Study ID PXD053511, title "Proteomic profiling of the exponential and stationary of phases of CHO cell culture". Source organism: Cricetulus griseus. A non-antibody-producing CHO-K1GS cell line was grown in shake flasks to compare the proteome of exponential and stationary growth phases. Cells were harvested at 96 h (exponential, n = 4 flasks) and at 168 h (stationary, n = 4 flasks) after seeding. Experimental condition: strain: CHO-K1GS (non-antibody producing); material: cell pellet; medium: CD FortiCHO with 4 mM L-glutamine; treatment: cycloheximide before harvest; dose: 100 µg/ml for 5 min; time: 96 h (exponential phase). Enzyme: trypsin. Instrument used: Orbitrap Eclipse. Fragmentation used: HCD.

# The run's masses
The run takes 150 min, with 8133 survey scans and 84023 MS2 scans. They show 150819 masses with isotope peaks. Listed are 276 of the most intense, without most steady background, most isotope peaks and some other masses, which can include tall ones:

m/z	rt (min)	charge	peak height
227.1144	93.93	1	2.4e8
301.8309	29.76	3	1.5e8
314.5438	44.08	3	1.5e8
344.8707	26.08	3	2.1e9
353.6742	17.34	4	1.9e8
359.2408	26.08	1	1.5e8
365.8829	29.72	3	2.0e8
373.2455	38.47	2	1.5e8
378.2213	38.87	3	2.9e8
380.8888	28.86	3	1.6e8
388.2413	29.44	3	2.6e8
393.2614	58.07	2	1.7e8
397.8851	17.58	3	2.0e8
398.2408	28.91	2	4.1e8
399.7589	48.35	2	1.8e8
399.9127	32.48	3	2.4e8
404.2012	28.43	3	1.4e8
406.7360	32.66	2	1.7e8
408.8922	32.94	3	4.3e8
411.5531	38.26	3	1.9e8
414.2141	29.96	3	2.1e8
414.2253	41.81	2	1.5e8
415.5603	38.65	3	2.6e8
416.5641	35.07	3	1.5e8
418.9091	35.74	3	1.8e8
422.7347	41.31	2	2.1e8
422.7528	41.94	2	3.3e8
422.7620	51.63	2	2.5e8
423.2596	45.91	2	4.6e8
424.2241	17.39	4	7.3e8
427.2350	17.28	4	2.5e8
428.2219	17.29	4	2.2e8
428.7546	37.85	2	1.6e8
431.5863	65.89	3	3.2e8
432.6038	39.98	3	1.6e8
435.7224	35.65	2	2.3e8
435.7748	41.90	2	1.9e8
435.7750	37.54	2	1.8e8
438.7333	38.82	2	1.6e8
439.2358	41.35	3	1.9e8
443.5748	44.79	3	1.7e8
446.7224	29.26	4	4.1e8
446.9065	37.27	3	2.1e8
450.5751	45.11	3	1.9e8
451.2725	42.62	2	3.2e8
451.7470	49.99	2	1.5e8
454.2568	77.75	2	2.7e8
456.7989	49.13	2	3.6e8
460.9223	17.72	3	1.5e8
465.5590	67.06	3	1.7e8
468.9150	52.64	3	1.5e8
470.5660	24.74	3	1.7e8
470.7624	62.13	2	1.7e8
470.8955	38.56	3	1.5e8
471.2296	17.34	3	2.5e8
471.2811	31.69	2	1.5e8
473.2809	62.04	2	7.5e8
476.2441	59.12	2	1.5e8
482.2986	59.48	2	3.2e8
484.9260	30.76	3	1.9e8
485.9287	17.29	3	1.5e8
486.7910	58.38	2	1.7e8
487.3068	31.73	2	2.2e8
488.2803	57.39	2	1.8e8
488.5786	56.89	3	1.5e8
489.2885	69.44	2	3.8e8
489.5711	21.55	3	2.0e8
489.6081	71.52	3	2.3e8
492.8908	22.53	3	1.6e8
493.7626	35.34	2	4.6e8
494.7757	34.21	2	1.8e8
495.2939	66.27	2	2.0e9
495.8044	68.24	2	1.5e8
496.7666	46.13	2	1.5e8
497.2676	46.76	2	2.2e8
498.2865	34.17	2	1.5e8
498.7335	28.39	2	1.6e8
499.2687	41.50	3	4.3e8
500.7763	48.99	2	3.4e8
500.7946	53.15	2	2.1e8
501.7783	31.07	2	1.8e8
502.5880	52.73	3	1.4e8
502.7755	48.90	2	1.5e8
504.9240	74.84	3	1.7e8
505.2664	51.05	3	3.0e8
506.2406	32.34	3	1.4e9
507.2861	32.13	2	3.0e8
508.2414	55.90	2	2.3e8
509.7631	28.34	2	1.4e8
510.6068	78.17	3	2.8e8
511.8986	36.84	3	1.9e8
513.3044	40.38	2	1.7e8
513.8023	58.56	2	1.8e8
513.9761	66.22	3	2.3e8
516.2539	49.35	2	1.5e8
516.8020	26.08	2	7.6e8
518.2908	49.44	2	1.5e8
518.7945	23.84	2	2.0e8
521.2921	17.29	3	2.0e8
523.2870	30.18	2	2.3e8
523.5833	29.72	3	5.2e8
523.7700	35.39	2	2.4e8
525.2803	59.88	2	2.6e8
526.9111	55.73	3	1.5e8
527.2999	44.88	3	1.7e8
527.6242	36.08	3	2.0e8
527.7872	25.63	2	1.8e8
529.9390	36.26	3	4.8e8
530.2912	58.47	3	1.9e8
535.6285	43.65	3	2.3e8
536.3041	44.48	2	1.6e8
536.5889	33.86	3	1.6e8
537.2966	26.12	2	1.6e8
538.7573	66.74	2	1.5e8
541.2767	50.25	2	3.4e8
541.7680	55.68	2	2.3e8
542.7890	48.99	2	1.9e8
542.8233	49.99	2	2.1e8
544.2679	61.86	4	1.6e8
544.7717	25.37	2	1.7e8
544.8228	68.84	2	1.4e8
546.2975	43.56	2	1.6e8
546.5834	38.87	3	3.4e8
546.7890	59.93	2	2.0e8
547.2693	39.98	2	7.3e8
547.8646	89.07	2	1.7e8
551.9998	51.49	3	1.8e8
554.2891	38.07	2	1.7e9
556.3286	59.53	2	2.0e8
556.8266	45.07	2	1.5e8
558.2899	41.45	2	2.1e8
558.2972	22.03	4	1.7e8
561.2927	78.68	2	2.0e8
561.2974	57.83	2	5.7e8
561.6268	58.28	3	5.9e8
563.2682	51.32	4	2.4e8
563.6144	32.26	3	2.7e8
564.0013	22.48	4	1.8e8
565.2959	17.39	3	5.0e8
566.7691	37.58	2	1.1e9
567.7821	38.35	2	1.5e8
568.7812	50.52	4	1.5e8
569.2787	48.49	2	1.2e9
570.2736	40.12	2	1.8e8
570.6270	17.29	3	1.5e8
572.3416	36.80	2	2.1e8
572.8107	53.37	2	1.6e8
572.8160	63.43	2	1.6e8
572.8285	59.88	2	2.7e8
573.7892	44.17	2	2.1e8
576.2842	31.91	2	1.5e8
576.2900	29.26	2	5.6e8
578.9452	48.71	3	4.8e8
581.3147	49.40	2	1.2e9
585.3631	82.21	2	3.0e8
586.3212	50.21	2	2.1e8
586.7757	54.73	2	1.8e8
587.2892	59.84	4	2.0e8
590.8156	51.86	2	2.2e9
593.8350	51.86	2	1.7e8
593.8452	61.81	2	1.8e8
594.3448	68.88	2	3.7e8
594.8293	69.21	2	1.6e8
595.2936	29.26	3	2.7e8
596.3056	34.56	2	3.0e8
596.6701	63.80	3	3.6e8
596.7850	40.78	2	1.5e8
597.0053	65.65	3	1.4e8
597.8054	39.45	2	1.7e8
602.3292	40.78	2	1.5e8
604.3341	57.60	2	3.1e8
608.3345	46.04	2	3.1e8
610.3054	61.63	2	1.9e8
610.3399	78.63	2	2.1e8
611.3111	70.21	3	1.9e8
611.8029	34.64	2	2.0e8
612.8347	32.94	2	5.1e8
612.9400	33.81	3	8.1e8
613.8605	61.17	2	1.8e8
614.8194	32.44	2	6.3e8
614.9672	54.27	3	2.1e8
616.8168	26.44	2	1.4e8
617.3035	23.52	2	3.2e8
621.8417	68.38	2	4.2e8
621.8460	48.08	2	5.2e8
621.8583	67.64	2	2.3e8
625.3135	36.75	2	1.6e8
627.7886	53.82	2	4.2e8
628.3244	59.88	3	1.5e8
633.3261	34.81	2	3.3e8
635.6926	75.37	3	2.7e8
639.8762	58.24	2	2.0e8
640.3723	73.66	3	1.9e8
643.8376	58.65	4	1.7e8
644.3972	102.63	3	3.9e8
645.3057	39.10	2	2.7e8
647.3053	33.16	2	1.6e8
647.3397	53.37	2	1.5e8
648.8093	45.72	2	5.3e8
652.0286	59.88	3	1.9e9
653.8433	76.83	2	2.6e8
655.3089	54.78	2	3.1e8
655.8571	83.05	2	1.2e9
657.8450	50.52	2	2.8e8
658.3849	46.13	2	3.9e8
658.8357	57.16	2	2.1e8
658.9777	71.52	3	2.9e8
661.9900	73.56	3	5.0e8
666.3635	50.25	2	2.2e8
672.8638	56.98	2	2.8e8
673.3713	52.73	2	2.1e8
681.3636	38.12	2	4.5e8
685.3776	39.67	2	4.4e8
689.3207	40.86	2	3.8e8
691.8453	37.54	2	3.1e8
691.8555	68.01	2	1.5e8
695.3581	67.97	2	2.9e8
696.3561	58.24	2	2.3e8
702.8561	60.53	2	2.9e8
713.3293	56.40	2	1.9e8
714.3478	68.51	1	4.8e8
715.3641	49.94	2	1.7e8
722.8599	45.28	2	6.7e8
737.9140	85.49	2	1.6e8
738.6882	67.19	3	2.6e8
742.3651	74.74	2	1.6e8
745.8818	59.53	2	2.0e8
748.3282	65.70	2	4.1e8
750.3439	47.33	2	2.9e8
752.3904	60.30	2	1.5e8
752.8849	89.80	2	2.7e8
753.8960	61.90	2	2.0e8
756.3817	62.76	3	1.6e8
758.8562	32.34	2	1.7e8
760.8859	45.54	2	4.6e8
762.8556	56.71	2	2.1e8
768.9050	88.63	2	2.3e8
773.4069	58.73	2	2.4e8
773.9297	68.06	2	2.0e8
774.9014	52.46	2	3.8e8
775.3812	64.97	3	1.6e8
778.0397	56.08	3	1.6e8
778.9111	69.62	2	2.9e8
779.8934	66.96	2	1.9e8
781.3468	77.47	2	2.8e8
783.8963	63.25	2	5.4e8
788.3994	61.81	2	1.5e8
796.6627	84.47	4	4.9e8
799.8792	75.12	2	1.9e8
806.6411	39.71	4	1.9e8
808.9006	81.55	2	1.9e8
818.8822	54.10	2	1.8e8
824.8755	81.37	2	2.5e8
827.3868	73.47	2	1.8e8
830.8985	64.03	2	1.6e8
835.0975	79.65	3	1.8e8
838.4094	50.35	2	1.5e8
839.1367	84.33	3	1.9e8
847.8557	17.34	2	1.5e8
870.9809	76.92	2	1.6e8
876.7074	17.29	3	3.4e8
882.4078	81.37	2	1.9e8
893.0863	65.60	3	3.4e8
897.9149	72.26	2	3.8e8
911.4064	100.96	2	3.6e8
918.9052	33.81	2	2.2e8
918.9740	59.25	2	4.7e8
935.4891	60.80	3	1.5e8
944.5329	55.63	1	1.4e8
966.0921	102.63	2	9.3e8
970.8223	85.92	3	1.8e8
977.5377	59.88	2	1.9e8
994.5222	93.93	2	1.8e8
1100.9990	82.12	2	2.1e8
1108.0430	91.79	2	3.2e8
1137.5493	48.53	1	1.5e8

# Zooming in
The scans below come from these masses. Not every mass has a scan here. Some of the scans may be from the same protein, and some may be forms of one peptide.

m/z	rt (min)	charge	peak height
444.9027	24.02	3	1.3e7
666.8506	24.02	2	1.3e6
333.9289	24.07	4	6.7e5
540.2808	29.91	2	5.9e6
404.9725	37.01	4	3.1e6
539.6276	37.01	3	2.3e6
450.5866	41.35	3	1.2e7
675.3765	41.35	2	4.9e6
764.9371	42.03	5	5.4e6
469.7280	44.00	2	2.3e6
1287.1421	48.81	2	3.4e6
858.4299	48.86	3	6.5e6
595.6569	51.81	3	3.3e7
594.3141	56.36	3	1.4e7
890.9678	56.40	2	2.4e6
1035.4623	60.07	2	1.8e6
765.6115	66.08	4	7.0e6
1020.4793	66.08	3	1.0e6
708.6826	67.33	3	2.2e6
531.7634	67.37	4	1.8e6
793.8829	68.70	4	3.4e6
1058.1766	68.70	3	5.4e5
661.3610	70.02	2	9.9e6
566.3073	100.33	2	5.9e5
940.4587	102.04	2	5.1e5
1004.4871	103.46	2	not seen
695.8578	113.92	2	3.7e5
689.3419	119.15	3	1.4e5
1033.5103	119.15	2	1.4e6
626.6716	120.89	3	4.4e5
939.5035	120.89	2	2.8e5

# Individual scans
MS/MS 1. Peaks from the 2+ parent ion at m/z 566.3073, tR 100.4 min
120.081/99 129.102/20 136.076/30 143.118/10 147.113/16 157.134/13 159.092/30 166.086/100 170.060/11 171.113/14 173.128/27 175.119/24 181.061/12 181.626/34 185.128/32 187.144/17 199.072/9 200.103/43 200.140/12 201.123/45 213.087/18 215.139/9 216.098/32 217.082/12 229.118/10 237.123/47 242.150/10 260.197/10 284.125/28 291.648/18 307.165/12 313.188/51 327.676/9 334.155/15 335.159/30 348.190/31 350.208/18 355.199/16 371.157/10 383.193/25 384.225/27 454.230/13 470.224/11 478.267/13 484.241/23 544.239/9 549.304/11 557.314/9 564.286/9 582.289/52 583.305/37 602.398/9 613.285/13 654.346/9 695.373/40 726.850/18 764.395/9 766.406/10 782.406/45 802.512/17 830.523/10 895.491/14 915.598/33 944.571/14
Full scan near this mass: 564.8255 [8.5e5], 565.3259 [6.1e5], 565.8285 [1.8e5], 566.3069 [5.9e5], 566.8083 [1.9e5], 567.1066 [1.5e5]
Match: LSPDAVAQLAF
Confidence: secure
Peak annotations: imm F 120.08; y1 166.09; a2 173.13; b2 201.12; y2 237.12; internal AVA 242.15; internal PDA 284.13; internal AQL 313.19; y3 350.21; internal SPDA 371.16; internal PDAV 383.19; internal AQLA 384.23; internal PDAVA 454.23; y4 478.27; b5 484.24; y5 549.30; internal PDAVAQ 582.29; b6 583.31; b7 654.35; b8-H2O 764.40; b8 782.41; b9 895.49

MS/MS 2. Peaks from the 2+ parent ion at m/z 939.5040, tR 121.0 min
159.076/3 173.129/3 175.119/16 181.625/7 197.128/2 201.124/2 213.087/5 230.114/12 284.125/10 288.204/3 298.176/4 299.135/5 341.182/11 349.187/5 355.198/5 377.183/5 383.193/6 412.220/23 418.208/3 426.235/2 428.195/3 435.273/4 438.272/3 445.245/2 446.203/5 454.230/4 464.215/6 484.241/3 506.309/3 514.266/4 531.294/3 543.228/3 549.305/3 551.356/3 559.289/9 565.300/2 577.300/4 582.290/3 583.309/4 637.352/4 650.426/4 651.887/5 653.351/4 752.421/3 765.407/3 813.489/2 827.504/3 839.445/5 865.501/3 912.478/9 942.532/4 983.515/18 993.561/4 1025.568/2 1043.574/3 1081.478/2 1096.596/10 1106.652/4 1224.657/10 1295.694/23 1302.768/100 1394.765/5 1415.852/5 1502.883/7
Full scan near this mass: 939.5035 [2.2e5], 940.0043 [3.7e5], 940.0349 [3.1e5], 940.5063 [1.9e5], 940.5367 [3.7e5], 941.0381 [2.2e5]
Compared with scan 1, the neutral mass is about 746.39 Da heavier. Shared peaks include scan 1's b2, b5 and b6. Shifted by that mass: that scan's y1 to 912.48 (y7 here), y2 to 983.52 (y8 here), y3 to 1096.60 (y9 here), y4 to 1224.66 (y10 here), y5 to 1295.69 (y11 here).
Match: LSPDAVAQLAFQMAFLR
Confidence: secure
Peak annotations: a2 173.13; y1 175.12; b2 201.12; internal PDA 284.13; y2 288.20; b3 298.18; internal PDAV 383.19; y3 435.27; internal PDAVA 454.23; b5 484.24; y4 506.31; b6-H2O 565.30; internal PDAVAQ 582.29; b6 583.31; y5 637.35; y6 765.41; y15++ 839.45; y7 912.48; y8 983.52; y9 1096.60; y10 1224.66; y11 1295.69; y12 1394.77
Probably mixed in: TGAFSIPVIQIVYETLK (2+), giving b2 159.08; b3 230.11; b4 377.18; b5 464.22; b6 577.30; y5 653.35; y6 752.42; y7 865.50; y8 993.56; y9 1106.65; y11 1302.77; y12 1415.85; y13 1502.88

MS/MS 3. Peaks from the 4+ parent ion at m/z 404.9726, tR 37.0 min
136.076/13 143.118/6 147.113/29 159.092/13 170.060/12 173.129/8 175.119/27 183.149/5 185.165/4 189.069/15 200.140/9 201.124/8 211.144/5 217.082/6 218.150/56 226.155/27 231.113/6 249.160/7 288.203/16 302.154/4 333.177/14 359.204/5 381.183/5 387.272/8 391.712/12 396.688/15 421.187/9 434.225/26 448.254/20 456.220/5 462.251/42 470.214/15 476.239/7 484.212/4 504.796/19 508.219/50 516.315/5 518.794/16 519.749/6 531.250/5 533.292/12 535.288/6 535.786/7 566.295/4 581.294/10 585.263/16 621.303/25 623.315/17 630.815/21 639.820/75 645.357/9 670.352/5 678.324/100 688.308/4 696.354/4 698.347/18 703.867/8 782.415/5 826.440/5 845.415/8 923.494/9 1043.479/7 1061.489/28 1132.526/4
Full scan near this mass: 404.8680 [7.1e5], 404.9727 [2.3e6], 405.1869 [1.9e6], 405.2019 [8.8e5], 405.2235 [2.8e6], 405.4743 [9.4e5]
Match: IPKPSRDELFTDAK
Confidence: secure
Peak annotations: y1 147.11; a2 183.15; y2-H2O 200.14; y2-NH3 201.12; b2 211.14; y2 218.15; y3 333.18; y4 434.23; internal PSRD 456.22; b8++ 462.25; b9++ 518.79; y5 581.29; internal PSRDE 585.26; y11-H2O++ 630.82; y11++ 639.82; internal PSRDEL 698.35; y12++ 703.87; b8 923.49

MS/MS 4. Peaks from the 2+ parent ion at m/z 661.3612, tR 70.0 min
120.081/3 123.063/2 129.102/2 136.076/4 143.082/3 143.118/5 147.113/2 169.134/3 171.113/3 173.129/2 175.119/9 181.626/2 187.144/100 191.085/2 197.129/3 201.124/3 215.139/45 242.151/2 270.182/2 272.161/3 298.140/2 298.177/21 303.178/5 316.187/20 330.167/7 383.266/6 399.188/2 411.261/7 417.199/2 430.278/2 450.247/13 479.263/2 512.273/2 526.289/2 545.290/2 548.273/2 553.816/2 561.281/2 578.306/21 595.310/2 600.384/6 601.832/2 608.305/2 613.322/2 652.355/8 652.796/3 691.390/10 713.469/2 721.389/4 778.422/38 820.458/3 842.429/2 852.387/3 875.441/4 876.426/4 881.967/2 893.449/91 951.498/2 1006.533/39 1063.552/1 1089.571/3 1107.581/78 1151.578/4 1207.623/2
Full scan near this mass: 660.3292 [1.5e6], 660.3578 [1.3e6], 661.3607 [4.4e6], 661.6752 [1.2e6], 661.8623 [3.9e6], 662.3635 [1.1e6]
Match: TLTIDSIQFQR
Confidence: secure
Peak annotations: imm F 120.08; internal SI-CO 173.13; y1 175.12; a2 187.14; b2-H2O 197.13; internal SI 201.12; b2 215.14; internal IQ 242.15; b3-H2O 298.18; y2 303.18; b3 316.19; internal TID 330.17; b4-H2O 411.26; internal TIDS 417.20; y3 450.25; b5-H2O 526.29; y9-H2O++ 545.29; y4-NH3 561.28; y4 578.31; y10-H2O++ 601.83; b6-H2O 613.32; parent-H2O++ 652.36; y5 691.39; y6 778.42; y7-H2O 875.44; y7-NH3 876.43; y7 893.45; y8 1006.53; y9-H2O 1089.57; y9 1107.58

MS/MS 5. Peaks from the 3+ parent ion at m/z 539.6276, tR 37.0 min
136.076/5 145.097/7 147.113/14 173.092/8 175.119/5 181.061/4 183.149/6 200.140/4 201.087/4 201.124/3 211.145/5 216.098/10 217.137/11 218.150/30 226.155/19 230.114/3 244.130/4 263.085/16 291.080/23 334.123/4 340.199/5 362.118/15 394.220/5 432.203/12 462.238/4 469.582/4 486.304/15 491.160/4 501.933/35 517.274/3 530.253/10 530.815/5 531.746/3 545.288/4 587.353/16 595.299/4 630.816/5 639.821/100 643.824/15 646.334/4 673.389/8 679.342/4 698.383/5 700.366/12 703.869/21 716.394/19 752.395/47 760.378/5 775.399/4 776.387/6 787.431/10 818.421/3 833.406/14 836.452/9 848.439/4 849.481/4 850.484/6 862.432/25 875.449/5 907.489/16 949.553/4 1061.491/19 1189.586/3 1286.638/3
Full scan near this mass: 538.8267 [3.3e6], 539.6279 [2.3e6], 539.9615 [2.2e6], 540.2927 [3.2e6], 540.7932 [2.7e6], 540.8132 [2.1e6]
Same neutral mass as scan 3, in a different charge state and at about the same time. Shared peaks include that scan's b2, y1, y2, y11++ and y12++.
Match: IPKPSRDELFTDAK
Confidence: probable
Peak annotations: y1 147.11; a2 183.15; y2-H2O 200.14; y2-NH3 201.12; b2 211.15; y2 218.15; y12+++ 469.58; y13+++ 501.93; y11-H2O++ 630.82; y11++ 639.82; b12++ 700.37; y12++ 703.87; y13++ 752.40
Probably mixed in: TAAYVNAIEK (2+), giving b2 173.09; b3 244.13; y6 673.39; y7 836.45; y8 907.49

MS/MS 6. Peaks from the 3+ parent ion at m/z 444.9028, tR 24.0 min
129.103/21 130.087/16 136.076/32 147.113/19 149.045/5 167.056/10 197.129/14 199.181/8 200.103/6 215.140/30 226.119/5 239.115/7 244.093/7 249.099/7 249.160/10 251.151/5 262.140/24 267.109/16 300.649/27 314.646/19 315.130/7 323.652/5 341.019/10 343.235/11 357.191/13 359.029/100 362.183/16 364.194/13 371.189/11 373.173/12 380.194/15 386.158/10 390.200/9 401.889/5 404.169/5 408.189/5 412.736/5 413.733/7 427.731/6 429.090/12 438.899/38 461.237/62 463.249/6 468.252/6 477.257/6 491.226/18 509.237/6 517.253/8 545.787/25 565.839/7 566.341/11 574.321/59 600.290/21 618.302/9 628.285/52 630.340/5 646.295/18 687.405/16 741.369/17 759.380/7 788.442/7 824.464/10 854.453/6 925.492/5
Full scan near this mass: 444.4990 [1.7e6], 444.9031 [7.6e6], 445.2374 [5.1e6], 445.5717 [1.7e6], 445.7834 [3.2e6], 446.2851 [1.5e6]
Match: ELHEHLLAQDK
Confidence: secure
Peak annotations: y1-H2O 129.10; y1-NH3 130.09; y1 147.11; internal AQ 200.10; a2 215.14; internal HE-CO 239.12; internal QD 244.09; internal HE-H2O 249.10; internal LH 251.15; y2 262.14; internal HE 267.11; b5-H2O++ 314.65; internal AQD 315.13; b5++ 323.65; b3-H2O 362.18; y9+++ 364.19; b6-H2O++ 371.19; y3-NH3 373.17; b3 380.19; internal HEH-H2O 386.16; y3 390.20; y10+++ 401.89; internal HEH 404.17; y7++ 412.74; b7-H2O++ 427.73; parent-H2O+++ 438.90; y4 461.24; b8-H2O++ 463.25; y8-H2O++ 468.25; y8++ 477.26; b4-H2O 491.23; b4 509.24; internal LHEH 517.25; y9++ 545.79; y5 574.32; a5 618.30; b5-H2O 628.29; b5 646.30; y6 687.41; b6-H2O 741.37; b6 759.38; y7 824.46; b7-H2O 854.45; b8-H2O 925.49

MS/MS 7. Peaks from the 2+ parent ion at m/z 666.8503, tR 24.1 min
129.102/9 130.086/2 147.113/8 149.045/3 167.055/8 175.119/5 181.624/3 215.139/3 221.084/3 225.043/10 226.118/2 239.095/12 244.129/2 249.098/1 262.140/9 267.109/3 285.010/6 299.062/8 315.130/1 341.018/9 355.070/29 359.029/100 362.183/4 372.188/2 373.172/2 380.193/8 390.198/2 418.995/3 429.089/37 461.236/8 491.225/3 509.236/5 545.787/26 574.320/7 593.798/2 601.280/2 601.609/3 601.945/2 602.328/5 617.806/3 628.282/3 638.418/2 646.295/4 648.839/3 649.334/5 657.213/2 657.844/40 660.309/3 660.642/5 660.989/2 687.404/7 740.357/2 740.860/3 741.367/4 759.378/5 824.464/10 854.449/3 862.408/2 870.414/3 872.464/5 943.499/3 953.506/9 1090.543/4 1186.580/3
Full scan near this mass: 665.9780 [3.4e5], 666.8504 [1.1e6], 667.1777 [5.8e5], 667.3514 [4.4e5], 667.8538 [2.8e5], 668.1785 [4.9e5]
Same neutral mass as scan 6, in a different charge state and at about the same time. Shared peaks include that scan's y1, y2, y3, y4, y5, y6, y7 and y9++.
Match: ELHEHLLAQDK
Confidence: secure
Peak annotations: y1-H2O 129.10; y1-NH3 130.09; y1 147.11; a2 215.14; y2-H2O 244.13; internal HE-H2O 249.10; y2 262.14; internal HE 267.11; internal AQD 315.13; b3-H2O 362.18; y3-H2O 372.19; y3-NH3 373.17; b3 380.19; y3 390.20; y4 461.24; b4-H2O 491.23; b4 509.24; y9++ 545.79; y5 574.32; b10++ 593.80; y10++ 602.33; b5-H2O 628.28; b5 646.30; parent-H2O++ 657.84; y6 687.40; b6-H2O 741.37; b6 759.38; y7 824.46; b7-H2O 854.45; b7 872.46; b8 943.50; y8 953.51; b10 1186.58

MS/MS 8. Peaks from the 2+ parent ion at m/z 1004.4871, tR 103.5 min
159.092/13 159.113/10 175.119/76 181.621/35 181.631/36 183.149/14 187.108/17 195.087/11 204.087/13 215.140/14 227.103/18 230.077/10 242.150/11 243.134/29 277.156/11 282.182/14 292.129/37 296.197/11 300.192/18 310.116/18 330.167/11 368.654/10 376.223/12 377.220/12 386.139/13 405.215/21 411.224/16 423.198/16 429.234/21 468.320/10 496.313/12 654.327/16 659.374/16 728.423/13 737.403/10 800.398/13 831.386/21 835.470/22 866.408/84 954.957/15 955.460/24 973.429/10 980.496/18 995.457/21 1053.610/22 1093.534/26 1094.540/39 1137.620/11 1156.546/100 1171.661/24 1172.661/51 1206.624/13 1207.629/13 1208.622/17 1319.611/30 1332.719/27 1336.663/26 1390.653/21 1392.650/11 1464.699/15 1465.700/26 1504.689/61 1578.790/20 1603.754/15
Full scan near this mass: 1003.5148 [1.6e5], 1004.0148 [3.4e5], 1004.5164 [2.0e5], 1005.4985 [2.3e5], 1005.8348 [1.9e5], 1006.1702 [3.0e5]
Match: GAYLVNAYPLDMSQYFR
Confidence: secure
Peak annotations: y1 175.12; b3 292.13; internal YLV 376.22; a4 377.22; b4 405.22; y6 831.39; y9 1156.55; y10 1319.61; y11 1390.65; y12 1504.69; y13 1603.75

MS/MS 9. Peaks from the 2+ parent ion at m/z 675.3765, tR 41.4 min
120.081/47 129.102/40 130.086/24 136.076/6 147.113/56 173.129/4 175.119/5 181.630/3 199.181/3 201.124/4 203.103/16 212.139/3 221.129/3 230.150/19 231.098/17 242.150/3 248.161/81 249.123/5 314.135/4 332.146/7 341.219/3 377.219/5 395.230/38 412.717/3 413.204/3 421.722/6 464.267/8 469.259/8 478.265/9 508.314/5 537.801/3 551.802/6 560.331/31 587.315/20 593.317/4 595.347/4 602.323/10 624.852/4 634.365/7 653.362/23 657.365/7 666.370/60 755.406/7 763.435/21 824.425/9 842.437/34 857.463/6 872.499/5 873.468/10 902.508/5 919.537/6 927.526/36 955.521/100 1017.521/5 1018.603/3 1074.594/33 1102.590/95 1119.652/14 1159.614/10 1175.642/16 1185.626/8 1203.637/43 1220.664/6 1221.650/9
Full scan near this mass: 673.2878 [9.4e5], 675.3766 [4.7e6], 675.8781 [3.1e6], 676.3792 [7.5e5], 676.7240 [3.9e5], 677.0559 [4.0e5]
Match: TETVRPASIFTK
Confidence: secure
Peak annotations: imm F 120.08; y1-H2O 129.10; y1-NH3 130.09; y1 147.11; internal TV-CO 173.13; internal TV 201.12; a2 203.10; internal FT-CO 221.13; y2-H2O 230.15; b2 231.10; y2 248.16; internal FT 249.12; b3-H2O 314.14; b3 332.15; y3-H2O 377.22; y3 395.23; b8-H2O++ 412.72; b4-H2O 413.20; b8++ 421.72; b9-H2O++ 469.26; b9++ 478.27; y4 508.31; b10++ 551.80; y10++ 560.33; b5 587.32; b11-H2O++ 593.32; y5 595.35; b11++ 602.32; y11++ 624.85; b7 755.41; y7 763.44; b8-H2O 824.43; b8 842.44; y8-NH3 902.51; y8 919.54; a9 927.53; b9 955.52; y9 1018.60; a10 1074.59; b10 1102.59; y10 1119.65; a11 1175.64; b11-H2O 1185.63; b11 1203.64

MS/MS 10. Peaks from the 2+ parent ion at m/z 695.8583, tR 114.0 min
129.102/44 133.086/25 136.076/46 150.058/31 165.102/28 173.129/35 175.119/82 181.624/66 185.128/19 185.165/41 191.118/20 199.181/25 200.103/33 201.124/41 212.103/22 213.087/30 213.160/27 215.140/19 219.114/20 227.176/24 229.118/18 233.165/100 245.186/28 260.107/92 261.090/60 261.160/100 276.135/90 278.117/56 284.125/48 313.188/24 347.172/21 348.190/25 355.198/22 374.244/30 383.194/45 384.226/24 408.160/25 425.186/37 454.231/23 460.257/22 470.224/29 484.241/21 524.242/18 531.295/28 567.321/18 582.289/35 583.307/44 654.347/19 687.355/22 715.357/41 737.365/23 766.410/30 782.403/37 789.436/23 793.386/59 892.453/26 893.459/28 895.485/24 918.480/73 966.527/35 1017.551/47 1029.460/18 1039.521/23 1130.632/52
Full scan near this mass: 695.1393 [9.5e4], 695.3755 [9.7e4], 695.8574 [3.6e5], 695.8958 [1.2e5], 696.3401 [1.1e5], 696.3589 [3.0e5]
Compared with scan 1, this peptide measures about 259.10 Da heavier. Recurring here: that scan's b2, b5, b6, b7, b8 and b9. Shifted by that mass: scan 1's y1 to 425.19 (y3 here), y4 to 737.37 (y6 here).
Match: LSPDAVAQLAFQM
Confidence: secure
Peak annotations: y1 150.06; a2 173.13; b2 201.12; y2-H2O 260.11; y2-NH3 261.09; y2 278.12; internal PDA 284.13; internal AQL 313.19; internal AFQ 347.17; internal PDAV 383.19; internal AQLA 384.23; y3-NH3 408.16; y3 425.19; internal PDAVA 454.23; internal QLAF 460.26; b5 484.24; internal PDAVAQ 582.29; b6 583.31; b7 654.35; y6 737.37; b8 782.40; b9 895.49; b10 966.53

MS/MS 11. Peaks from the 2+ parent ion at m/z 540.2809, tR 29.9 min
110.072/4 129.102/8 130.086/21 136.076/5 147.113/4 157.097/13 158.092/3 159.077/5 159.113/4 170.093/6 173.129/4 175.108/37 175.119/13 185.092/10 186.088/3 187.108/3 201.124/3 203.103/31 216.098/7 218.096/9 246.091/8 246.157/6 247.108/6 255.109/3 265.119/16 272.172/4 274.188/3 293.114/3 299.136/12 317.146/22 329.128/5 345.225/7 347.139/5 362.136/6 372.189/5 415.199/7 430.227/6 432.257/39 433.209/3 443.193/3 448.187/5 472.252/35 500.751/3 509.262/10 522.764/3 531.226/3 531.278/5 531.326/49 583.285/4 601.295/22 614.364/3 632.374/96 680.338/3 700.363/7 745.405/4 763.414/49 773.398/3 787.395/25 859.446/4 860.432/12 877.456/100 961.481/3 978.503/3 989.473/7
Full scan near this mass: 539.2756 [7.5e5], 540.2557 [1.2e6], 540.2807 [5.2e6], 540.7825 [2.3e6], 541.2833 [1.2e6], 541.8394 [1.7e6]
Match: TTNMTVSAVR
Confidence: secure
Peak annotations: y1-NH3 158.09; internal SA 159.08; internal VS-CO 159.11; internal TV-CO 173.13; a2 175.11; y1 175.12; b2-H2O 185.09; internal VS 187.11; internal TV 201.12; b2 203.10; internal TN 216.10; internal NM-CO 218.10; internal NM 246.09; y2 274.19; b3-H2O 299.14; b3 317.15; internal TNM-H2O 329.13; y3 345.23; internal TNM 347.14; y8-H2O++ 430.23; y4 432.26; b4 448.19; b5-H2O 531.23; parent-H2O++ 531.28; y5 531.33; y6-H2O 614.36; y6 632.37; y7-H2O 745.41; y7 763.41; y8-H2O 859.45; y8-NH3 860.43; y8 877.46; y9-NH3 961.48; y9 978.50
Probably mixed in: EYSVEPEAR (2+), giving y2 246.16; b2 293.11; y4 472.25; y5 601.30; y6 700.36; y7 787.40

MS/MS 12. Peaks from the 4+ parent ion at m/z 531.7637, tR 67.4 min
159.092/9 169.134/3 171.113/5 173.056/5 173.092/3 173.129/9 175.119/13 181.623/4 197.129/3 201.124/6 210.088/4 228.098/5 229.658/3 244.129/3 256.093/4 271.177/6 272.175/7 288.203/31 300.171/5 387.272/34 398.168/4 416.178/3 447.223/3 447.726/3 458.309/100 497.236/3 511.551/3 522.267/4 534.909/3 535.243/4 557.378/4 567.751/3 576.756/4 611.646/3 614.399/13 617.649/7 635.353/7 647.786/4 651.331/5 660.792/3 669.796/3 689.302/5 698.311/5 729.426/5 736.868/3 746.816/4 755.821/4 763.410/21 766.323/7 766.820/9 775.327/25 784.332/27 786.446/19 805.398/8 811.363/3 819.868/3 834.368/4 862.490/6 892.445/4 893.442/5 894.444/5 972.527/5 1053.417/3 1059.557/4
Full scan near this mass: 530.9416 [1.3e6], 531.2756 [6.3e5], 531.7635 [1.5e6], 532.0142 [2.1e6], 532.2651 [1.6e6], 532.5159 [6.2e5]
Match: DGTAAVHFEHSWGDGVAVLR
Confidence: secure
Peak annotations: imm W 159.09; internal AV 171.11; b2 173.06; internal TA 173.09; y1 175.12; y4++ 229.66; internal TAA 244.13; b3-H2O 256.09; y2-NH3 271.18; y2 288.20; y3 387.27; b5-H2O 398.17; b5 416.18; y4 458.31; b6-H2O 497.24; y5 557.38; b11-H2O++ 567.75; b11++ 576.76; y6 614.40; y17+++ 617.65; y18+++ 651.33; b12-H2O++ 660.79; b12++ 669.80; b13-H2O++ 689.30; b13++ 698.31; y7 729.43; y13++ 736.87; b14-H2O++ 746.82; b14++ 755.82; b15-H2O++ 775.33; b15++ 784.33; y8 786.45; y14++ 805.40; y9 972.53; y10 1059.56

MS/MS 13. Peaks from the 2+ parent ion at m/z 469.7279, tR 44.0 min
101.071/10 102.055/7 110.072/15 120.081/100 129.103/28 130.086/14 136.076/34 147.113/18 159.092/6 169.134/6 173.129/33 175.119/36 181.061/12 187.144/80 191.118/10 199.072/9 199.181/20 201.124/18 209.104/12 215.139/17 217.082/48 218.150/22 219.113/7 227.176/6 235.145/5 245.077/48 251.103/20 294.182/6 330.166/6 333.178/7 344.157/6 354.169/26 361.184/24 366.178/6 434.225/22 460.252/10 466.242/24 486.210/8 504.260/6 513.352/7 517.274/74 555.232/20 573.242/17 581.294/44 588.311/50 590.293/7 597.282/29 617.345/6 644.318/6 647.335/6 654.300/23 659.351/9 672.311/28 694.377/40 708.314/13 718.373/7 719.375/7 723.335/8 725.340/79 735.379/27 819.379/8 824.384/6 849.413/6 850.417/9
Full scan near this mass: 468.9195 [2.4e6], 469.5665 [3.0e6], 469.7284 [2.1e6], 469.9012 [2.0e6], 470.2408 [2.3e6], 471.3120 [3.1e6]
Relative to scan 3, this peptide measures about 678.42 Da lighter. Recurring here: scan 3's y1, y2, y3, y4 and y5. Shifted by that mass: scan 3's b8 to 245.08 (b2 here).
Match: DELFTDAK
Confidence: secure
Peak annotations: imm E 102.06; imm F 120.08; y1-H2O 129.10; y1-NH3 130.09; y1 147.11; y2-NH3 201.12; y4-NH3++ 209.10; a2 217.08; y2 218.15; b2 245.08; a3 330.17; y3 333.18; y4 434.23; y5 581.29; y6 694.38

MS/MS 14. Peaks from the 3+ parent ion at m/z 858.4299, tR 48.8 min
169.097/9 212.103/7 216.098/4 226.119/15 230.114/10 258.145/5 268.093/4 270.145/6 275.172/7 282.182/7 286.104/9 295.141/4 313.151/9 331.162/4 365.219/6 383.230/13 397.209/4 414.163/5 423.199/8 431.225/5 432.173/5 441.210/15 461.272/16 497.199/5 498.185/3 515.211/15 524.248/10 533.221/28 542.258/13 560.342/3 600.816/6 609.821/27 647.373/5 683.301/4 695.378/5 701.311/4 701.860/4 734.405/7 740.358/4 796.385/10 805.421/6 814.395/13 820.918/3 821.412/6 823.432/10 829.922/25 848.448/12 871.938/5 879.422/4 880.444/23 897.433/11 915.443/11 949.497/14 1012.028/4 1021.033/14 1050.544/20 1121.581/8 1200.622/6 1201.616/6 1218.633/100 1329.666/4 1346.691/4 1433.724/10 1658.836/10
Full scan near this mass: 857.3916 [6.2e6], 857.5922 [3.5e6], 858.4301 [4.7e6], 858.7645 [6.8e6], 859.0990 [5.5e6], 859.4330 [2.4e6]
Match: DSTQTPAITPQSQPATTNSSVSVQK
Confidence: secure
Peak annotations: internal PA 169.10; internal TQ-H2O 212.10; internal QS 216.10; internal PQ 226.12; internal TQ 230.11; y2-NH3 258.15; internal TPA 270.15; y2 275.17; internal PAI 282.18; b3-H2O 286.10; internal PQS-H2O 295.14; internal PQS 313.15; internal TQT 331.16; internal TPAI 383.23; b4-H2O 414.16; b4 432.17; internal PQSQ 441.21; y4 461.27; b5-H2O 515.21; b5 533.22; y5 560.34; y12-H2O++ 600.82; y12++ 609.82; y6 647.37; b7-H2O 683.30; b7 701.31; y7 734.41; b8-H2O 796.39; b8 814.40; y16-H2O++ 820.92; y16-NH3++ 821.41; y16++ 829.92; y8 848.45; y17-NH3++ 871.94; y17++ 880.44; b9-H2O 897.43; b9 915.44; y9 949.50; y20-H2O++ 1012.03; y20++ 1021.03; y10 1050.54; y11 1121.58; y12-H2O 1200.62; y12-NH3 1201.62; y12 1218.63; y13-NH3 1329.67; y13 1346.69; y14 1433.72; y16 1658.84

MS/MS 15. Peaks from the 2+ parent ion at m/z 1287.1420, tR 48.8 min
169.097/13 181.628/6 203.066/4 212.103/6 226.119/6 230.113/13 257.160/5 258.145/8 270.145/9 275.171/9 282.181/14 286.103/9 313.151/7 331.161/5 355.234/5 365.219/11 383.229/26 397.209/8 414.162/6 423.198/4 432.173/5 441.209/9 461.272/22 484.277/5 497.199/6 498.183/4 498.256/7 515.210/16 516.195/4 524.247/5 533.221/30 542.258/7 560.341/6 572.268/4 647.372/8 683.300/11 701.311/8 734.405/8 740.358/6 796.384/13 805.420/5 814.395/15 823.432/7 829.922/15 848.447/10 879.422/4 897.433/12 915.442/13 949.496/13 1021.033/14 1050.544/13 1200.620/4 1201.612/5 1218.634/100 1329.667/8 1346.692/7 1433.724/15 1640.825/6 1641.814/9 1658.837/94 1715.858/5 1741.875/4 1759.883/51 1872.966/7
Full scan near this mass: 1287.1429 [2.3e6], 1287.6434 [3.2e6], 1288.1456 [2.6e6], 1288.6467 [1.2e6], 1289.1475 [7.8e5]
The same neutral mass as scan 14, in a different charge state and at about the same time. Recurring here: that scan's y9, y10, y12, y13, y14, y16, y16++ and y20++.
Match: DSTQTPAITPQSQPATTNSSVSVQK
Confidence: secure
Peak annotations: internal PA 169.10; b2 203.07; internal TQ-H2O 212.10; internal PQ 226.12; internal TQ 230.11; y2-H2O 257.16; y2-NH3 258.15; internal TPA 270.15; y2 275.17; internal PAI 282.18; b3-H2O 286.10; internal PQS 313.15; internal TQT 331.16; internal TPAI 383.23; b4-H2O 414.16; b4 432.17; internal PQSQ 441.21; y4 461.27; b5-H2O 515.21; b5-NH3 516.20; b5 533.22; y5 560.34; internal PATTNS 572.27; y6 647.37; b7-H2O 683.30; b7 701.31; y7 734.41; b8-H2O 796.38; b8 814.40; y16++ 829.92; y8 848.45; b9-H2O 897.43; b9 915.44; y9 949.50; y20++ 1021.03; y10 1050.54; y12-H2O 1200.62; y12-NH3 1201.61; y12 1218.63; y13-NH3 1329.67; y13 1346.69; y14 1433.72; y16-H2O 1640.83; y16-NH3 1641.81; y16 1658.84; y17-H2O 1741.88; y17 1759.88; y18 1872.97

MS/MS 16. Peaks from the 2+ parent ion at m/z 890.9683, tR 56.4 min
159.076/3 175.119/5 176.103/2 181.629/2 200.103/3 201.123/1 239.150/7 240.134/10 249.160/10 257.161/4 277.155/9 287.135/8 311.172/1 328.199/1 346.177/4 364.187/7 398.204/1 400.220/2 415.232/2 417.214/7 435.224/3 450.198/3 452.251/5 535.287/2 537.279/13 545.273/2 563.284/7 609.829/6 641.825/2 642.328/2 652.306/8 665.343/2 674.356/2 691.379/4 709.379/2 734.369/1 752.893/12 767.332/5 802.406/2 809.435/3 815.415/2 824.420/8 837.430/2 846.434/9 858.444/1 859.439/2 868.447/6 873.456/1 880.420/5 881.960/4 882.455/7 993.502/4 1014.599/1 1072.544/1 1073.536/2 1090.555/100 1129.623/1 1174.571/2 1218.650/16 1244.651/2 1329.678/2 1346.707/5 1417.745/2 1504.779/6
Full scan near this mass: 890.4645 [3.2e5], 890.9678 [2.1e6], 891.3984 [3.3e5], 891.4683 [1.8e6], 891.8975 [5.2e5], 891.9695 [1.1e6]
Match: YLSAQKPLLDDSQFR
Confidence: secure
Peak annotations: internal SA 159.08; y1 175.12; internal AQ 200.10; internal LS 201.12; a2 249.16; internal QK 257.16; b2 277.16; internal SAQ 287.14; internal AQK 328.20; b3-H2O 346.18; b3 364.19; internal LSAQ 400.22; internal SAQK 415.23; b4-H2O 417.21; b4 435.22; a5 535.29; y4 537.28; b5-H2O 545.27; b5 563.28; y10++ 609.83; y5 652.31; y11-NH3++ 665.34; b6-NH3 674.36; b6 691.38; y12++ 709.38; y13++ 752.89; y6 767.33; y14++ 809.44; y7 880.42; parent-H2O++ 881.96; parent-NH3++ 882.46; y8 993.50; b9 1014.60; y9-H2O 1072.54; y9-NH3 1073.54; y9 1090.56; b10 1129.62; y10 1218.65; b11 1244.65; y11-NH3 1329.68; y11 1346.71; y12 1417.75; y13 1504.78

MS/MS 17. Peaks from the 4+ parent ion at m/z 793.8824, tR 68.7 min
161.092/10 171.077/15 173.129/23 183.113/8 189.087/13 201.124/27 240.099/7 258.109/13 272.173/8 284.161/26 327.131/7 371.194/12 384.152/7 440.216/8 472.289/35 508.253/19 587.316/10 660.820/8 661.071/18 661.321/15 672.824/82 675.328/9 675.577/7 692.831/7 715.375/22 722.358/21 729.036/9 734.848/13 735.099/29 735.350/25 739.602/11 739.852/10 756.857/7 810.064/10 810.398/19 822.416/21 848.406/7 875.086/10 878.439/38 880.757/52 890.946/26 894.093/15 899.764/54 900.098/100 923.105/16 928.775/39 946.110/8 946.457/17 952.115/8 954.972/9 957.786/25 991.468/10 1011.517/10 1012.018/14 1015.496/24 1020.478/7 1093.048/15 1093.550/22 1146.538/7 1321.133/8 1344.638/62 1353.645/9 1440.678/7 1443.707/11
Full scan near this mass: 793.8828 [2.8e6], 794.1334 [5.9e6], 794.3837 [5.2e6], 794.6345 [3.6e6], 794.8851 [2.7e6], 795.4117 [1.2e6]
Match: LSTSSGPDNEYLQHSIVPTMHYQDSLPR
Confidence: secure
Peak annotations: internal ST-CO 161.09; internal ST-H2O 171.08; a2 173.13; b2-H2O 183.11; internal ST 189.09; b2 201.12; y2 272.17; b3-H2O 284.16; internal PDN 327.13; b4-H2O 371.19; internal GPDN 384.15; y4 472.29; y8++ 508.25; y5 587.32; y11++ 672.82; y6 715.38; y12++ 722.36; y18+++ 729.04; y20+++ 810.06; y20+++ isotope 810.40; y14++ 822.42; y21+++ 848.41; y7 878.44; y22+++ 880.76; y15++ 890.95; y23+++ 899.76; y23+++ isotope 900.10; y24+++ 928.78; y16-NH3++ 946.46; y16++ 954.97; y25+++ 957.79; y26+++ 991.47; y17++ 1011.52; y17++ isotope 1012.02; y8 1015.50; y27+++ 1020.48; y18++ 1093.05; y18++ isotope 1093.55; y9 1146.54; y11 1344.64; y12 1443.71

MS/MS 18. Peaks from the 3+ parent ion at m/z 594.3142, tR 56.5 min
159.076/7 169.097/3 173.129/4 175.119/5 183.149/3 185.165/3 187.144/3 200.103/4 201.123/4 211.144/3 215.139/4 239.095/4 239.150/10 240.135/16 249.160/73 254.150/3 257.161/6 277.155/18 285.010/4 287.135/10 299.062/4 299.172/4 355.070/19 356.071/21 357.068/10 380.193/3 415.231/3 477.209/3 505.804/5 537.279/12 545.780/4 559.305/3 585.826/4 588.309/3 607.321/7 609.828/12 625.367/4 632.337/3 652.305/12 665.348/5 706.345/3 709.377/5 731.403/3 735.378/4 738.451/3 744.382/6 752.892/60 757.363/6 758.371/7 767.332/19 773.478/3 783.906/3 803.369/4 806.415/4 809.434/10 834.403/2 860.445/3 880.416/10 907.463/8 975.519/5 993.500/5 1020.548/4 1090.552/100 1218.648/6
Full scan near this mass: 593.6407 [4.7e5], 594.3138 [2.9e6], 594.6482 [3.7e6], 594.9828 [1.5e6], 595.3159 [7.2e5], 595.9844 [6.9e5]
The same neutral mass as scan 16, at another charge and at about the same time. The peaks in common include scan 16's y7, y8, y9, y10, y10++, y12++, y13++ and y14++.
Match: YLSAQKPLLDDSQFR
Confidence: secure
Peak annotations: internal SA 159.08; internal LS-CO 173.13; y1 175.12; internal PL-CO 183.15; internal AQ 200.10; internal LS 201.12; internal PL 211.14; a2 249.16; internal QK 257.16; b2 277.16; internal SAQ 287.14; internal SAQK 415.23; y4 537.28; y9++ 545.78; parent-H2O+++ 588.31; y10++ 609.83; y5 652.31; y11-NH3++ 665.35; y12++ 709.38; y13-NH3++ 744.38; y13++ 752.89; y6 767.33; y14++ 809.43; y7 880.42; y8 993.50; y9 1090.55; y10 1218.65

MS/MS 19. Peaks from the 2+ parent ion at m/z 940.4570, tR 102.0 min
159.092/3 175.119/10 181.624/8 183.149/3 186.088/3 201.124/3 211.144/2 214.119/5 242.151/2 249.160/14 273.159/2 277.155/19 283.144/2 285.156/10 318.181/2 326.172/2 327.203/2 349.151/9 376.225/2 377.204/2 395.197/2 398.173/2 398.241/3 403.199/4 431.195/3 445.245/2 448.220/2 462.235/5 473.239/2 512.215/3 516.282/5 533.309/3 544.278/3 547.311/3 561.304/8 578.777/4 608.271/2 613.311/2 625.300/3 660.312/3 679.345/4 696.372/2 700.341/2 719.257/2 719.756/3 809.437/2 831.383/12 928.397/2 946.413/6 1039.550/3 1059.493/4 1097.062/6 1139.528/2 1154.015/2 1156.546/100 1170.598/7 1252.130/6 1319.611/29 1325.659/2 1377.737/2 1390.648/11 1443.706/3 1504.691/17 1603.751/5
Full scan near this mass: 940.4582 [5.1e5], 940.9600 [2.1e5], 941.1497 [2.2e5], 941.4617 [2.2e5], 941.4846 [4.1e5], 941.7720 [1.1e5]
Relative to scan 8, the neutral mass is about 128.06 Da lighter. Shared peaks include scan 8's y1, y6, y9, y10, y11, y12 and y13. Moved by the same mass: that scan's b4 to 277.16 (b2 here).
Match: YLVNAYPLDMSQYFR
Confidence: secure
Peak annotations: y1 175.12; internal PL-CO 183.15; internal NA 186.09; internal PL 211.14; internal VN 214.12; a2 249.16; b2 277.16; internal VNA 285.16; internal PLD 326.17; internal LVN 327.20; internal NAY 349.15; b3 376.23; internal LVNA 398.24; internal AYPL 445.25; internal VNAY 448.22; b4-NH3 473.24; a5 533.31; b5-NH3 544.28; b5 561.30; y9++ 578.78; y4 613.31; y10++ 660.31; y5 700.34; y6 831.38; y7-H2O 928.40; y7 946.41; y8 1059.49; y9-NH3 1139.53; y9 1156.55; y10 1319.61; y11 1390.65; y12 1504.69; y13 1603.75

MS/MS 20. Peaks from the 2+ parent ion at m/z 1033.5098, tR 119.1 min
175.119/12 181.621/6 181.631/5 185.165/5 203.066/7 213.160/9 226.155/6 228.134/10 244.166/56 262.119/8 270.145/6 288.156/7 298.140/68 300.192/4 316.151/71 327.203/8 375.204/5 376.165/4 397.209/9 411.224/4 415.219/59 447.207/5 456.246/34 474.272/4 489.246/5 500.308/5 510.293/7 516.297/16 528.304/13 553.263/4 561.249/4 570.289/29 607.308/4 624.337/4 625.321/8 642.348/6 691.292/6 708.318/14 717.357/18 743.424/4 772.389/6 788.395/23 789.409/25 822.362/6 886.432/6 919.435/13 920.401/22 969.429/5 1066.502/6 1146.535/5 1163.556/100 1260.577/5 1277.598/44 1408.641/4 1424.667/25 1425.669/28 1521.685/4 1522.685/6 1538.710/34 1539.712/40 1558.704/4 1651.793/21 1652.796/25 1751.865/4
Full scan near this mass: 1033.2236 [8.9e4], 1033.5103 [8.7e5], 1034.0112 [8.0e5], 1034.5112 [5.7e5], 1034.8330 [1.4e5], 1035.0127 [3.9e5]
Match: DSIVLNFNPFMAFNPDPK
Confidence: secure
Peak annotations: internal IV-CO 185.17; b2 203.07; internal IV 213.16; y2-H2O 226.16; internal LN 228.13; y2 244.17; internal NF 262.12; a3 288.16; b3-H2O 298.14; internal SIV 300.19; b3 316.15; internal VLN 327.20; internal LNF 375.20; internal NFN 376.17; b4-H2O 397.21; b4 415.22; internal PFMA 447.21; y4 456.25; internal VLNF 474.27; internal LNFN 489.25; a5 500.31; b5-H2O 510.29; b5 528.30; y5-NH3 553.26; y5 570.29; b6-H2O 624.34; b6-NH3 625.32; b6 642.35; internal PFMAFN 708.32; y6 717.36; b7-NH3 772.39; y7 788.40; b7 789.41; b8-NH3 886.43; y8 919.44; y9 1066.50; y10-NH3 1146.54; y10 1163.56; y11-NH3 1260.58; y11 1277.60; y12 1424.67; y12 isotope 1425.67; y13-NH3 1521.69; y13-NH3 isotope 1522.69; y13 1538.71; y13 isotope 1539.71; y14 1651.79; y14 isotope 1652.80

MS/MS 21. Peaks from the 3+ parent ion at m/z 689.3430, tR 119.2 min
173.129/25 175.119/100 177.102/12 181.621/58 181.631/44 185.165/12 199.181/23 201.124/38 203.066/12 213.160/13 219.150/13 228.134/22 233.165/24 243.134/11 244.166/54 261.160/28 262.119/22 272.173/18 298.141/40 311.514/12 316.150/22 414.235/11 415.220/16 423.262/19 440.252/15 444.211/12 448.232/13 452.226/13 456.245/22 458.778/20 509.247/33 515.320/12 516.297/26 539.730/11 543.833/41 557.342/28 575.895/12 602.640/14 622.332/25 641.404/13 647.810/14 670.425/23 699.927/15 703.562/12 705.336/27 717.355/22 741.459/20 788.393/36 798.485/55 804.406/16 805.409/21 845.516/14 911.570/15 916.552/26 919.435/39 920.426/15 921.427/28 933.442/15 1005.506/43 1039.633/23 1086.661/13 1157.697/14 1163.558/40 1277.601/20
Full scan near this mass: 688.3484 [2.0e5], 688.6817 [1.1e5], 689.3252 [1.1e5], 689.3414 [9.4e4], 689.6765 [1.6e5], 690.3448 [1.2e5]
The same neutral mass as scan 20, at another charge and at about the same time. Recurring here: that scan's b4, y2, y4, y6, y7, y8, y10 and y11.
Match: DSIVLNFNPFMAFNPDPK
Confidence: secure
Peak annotations: b2 203.07; y2 244.17; b3-H2O 298.14; b3 316.15; b4 415.22; y4 456.25; y6 717.36; y7 788.39; y8 919.44; y10 1163.56; y11 1277.60

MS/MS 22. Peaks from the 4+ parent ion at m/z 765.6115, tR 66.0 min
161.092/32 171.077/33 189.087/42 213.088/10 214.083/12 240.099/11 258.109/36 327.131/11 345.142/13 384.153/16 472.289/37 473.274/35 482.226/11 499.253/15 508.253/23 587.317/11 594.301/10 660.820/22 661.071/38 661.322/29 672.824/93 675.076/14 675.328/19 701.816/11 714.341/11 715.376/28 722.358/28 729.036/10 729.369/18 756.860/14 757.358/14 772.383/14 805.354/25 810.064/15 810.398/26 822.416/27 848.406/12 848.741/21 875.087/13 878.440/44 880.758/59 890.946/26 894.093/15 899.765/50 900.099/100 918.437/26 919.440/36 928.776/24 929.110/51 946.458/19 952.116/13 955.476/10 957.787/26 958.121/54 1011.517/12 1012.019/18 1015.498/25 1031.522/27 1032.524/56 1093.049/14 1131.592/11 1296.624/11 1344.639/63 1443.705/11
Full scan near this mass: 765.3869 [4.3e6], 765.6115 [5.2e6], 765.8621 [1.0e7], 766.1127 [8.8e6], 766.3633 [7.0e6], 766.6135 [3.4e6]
Against scan 17, this peptide measures about 113.08 Da lighter. The peaks in common include that scan's y18++, y18+++, y20+++, y21+++, y22+++, y23+++, y24+++ and y25+++.
Match: STSSGPDNEYLQHSIVPTMHYQDSLPR
Confidence: secure
Peak annotations: a2 161.09; b2-H2O 171.08; b2 189.09; internal PD 213.09; b3-H2O 258.11; internal PDN 327.13; b4-H2O 345.14; internal GPDN 384.15; y4 472.29; y8-H2O++ 499.25; y8++ 508.25; y5 587.32; y15+++ 594.30; y11++ 672.82; y6 715.38; y12++ 722.36; y18+++ 729.04; y18+++ isotope 729.37; y20+++ 810.06; y20+++ isotope 810.40; y14++ 822.42; y21+++ 848.41; y21+++ isotope 848.74; y7 878.44; y22+++ 880.76; y15++ 890.95; y23+++ 899.77; y23+++ isotope 900.10; y24+++ 928.78; y24+++ isotope 929.11; y16-NH3++ 946.46; y25+++ 957.79; y25+++ isotope 958.12; y17++ 1011.52; y17++ isotope 1012.02; y8 1015.50; y18++ 1093.05; y11 1344.64; y12 1443.71

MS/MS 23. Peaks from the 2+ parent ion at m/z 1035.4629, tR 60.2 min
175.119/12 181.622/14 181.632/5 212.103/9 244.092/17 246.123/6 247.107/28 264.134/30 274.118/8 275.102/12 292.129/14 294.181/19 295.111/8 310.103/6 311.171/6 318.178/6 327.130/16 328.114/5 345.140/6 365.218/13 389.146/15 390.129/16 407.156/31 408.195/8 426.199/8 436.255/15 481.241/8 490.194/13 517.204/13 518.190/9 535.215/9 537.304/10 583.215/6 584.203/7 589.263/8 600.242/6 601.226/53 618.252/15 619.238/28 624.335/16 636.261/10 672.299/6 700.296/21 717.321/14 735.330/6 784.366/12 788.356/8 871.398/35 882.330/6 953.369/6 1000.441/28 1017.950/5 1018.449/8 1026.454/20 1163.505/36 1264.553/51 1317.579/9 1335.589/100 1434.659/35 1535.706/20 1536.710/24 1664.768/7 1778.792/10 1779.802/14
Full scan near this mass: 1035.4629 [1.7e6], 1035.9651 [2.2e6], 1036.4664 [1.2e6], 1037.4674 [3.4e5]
Match: QYDQTVATYESC[Carbamidomethyl]STAAFK
Confidence: secure
Peak annotations: internal DQ 244.09; a2 264.13; b2-H2O 274.12; b2-NH3 275.10; b2 292.13; y2 294.18; internal DQT-H2O 327.13; internal DQT 345.14; y3 365.22; b3-H2O 389.15; b3-NH3 390.13; b3 407.16; y4 436.26; b4-H2O 517.20; b4-NH3 518.19; b4 535.22; y5 537.30; b5-H2O 618.25; b5-NH3 619.24; y6 624.34; b5 636.26; b6-H2O 717.32; b6 735.33; y7 784.37; b7-H2O 788.36; y8 871.40; y9 1000.44; parent-H2O++ 1026.45; y10 1163.51; y11 1264.55; y12-H2O 1317.58; y12 1335.59; y13 1434.66; y14 1535.71; y14 isotope 1536.71; y16 1778.79; y16 isotope 1779.80

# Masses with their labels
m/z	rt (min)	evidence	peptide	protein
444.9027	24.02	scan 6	ELHEHLLAQDK	Cpt2
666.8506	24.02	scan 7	ELHEHLLAQDK	Cpt2
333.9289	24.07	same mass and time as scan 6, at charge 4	ELHEHLLAQDK	Cpt2
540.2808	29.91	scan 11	TTNMTVSAVR	Cpt2
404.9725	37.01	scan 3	IPKPSRDELFTDAK	Cpt2
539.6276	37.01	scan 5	IPKPSRDELFTDAK	Cpt2
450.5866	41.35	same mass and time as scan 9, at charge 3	TETVRPASIFTK	Cpt2
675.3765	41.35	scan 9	TETVRPASIFTK	Cpt2
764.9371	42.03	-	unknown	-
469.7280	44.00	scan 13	DELFTDAK	Cpt2
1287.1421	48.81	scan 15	DSTQTPAITPQSQPATTNSSVSVQK	Cpt2
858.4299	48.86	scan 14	DSTQTPAITPQSQPATTNSSVSVQK	Cpt2
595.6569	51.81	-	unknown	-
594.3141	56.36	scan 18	YLSAQKPLLDDSQFR	Cpt2
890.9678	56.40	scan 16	YLSAQKPLLDDSQFR	Cpt2
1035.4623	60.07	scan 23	QYDQTVATYESC[Carbamidomethyl]STAAFK	Cpt2
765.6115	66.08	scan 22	STSSGPDNEYLQHSIVPTMHYQDSLPR	Cpt2
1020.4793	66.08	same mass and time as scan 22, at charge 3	STSSGPDNEYLQHSIVPTMHYQDSLPR	Cpt2
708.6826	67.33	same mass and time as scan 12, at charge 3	DGTAAVHFEHSWGDGVAVLR	Cpt2
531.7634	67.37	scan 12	DGTAAVHFEHSWGDGVAVLR	Cpt2
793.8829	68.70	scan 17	LSTSSGPDNEYLQHSIVPTMHYQDSLPR	Cpt2
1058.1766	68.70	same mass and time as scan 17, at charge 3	LSTSSGPDNEYLQHSIVPTMHYQDSLPR	Cpt2
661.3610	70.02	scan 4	TLTIDSIQFQR	Cpt2
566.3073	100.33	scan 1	LSPDAVAQLAF	Cpt2
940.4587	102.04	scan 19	YLVNAYPLDMSQYFR	Cpt2
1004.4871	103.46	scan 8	GAYLVNAYPLDMSQYFR	Cpt2
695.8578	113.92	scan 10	LSPDAVAQLAFQM	Cpt2
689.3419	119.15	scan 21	DSIVLNFNPFMAFNPDPK	Cpt2
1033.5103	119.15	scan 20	DSIVLNFNPFMAFNPDPK	Cpt2
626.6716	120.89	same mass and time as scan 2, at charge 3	LSPDAVAQLAFQMAFLR	Cpt2
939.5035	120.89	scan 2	LSPDAVAQLAFQMAFLR	Cpt2

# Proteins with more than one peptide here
- Scans 1, 2, 3, 4, 5, 6, 7, 8, 9, 10, 11, 12, 13, 14, 15, 16, 17, 18, 19, 20, 21, 22 and 23: 18 peptides of Carnitine O-palmitoyltransferase 2, mitochondrial (Cpt2, G3GTN3). These scans cover residues 25-52, 65-79, 95-105, 126-143, 153-162, 204-220, 227-240, 364-383, 391-415, 441-451, 462-496 and 500-511 of its 659 residues.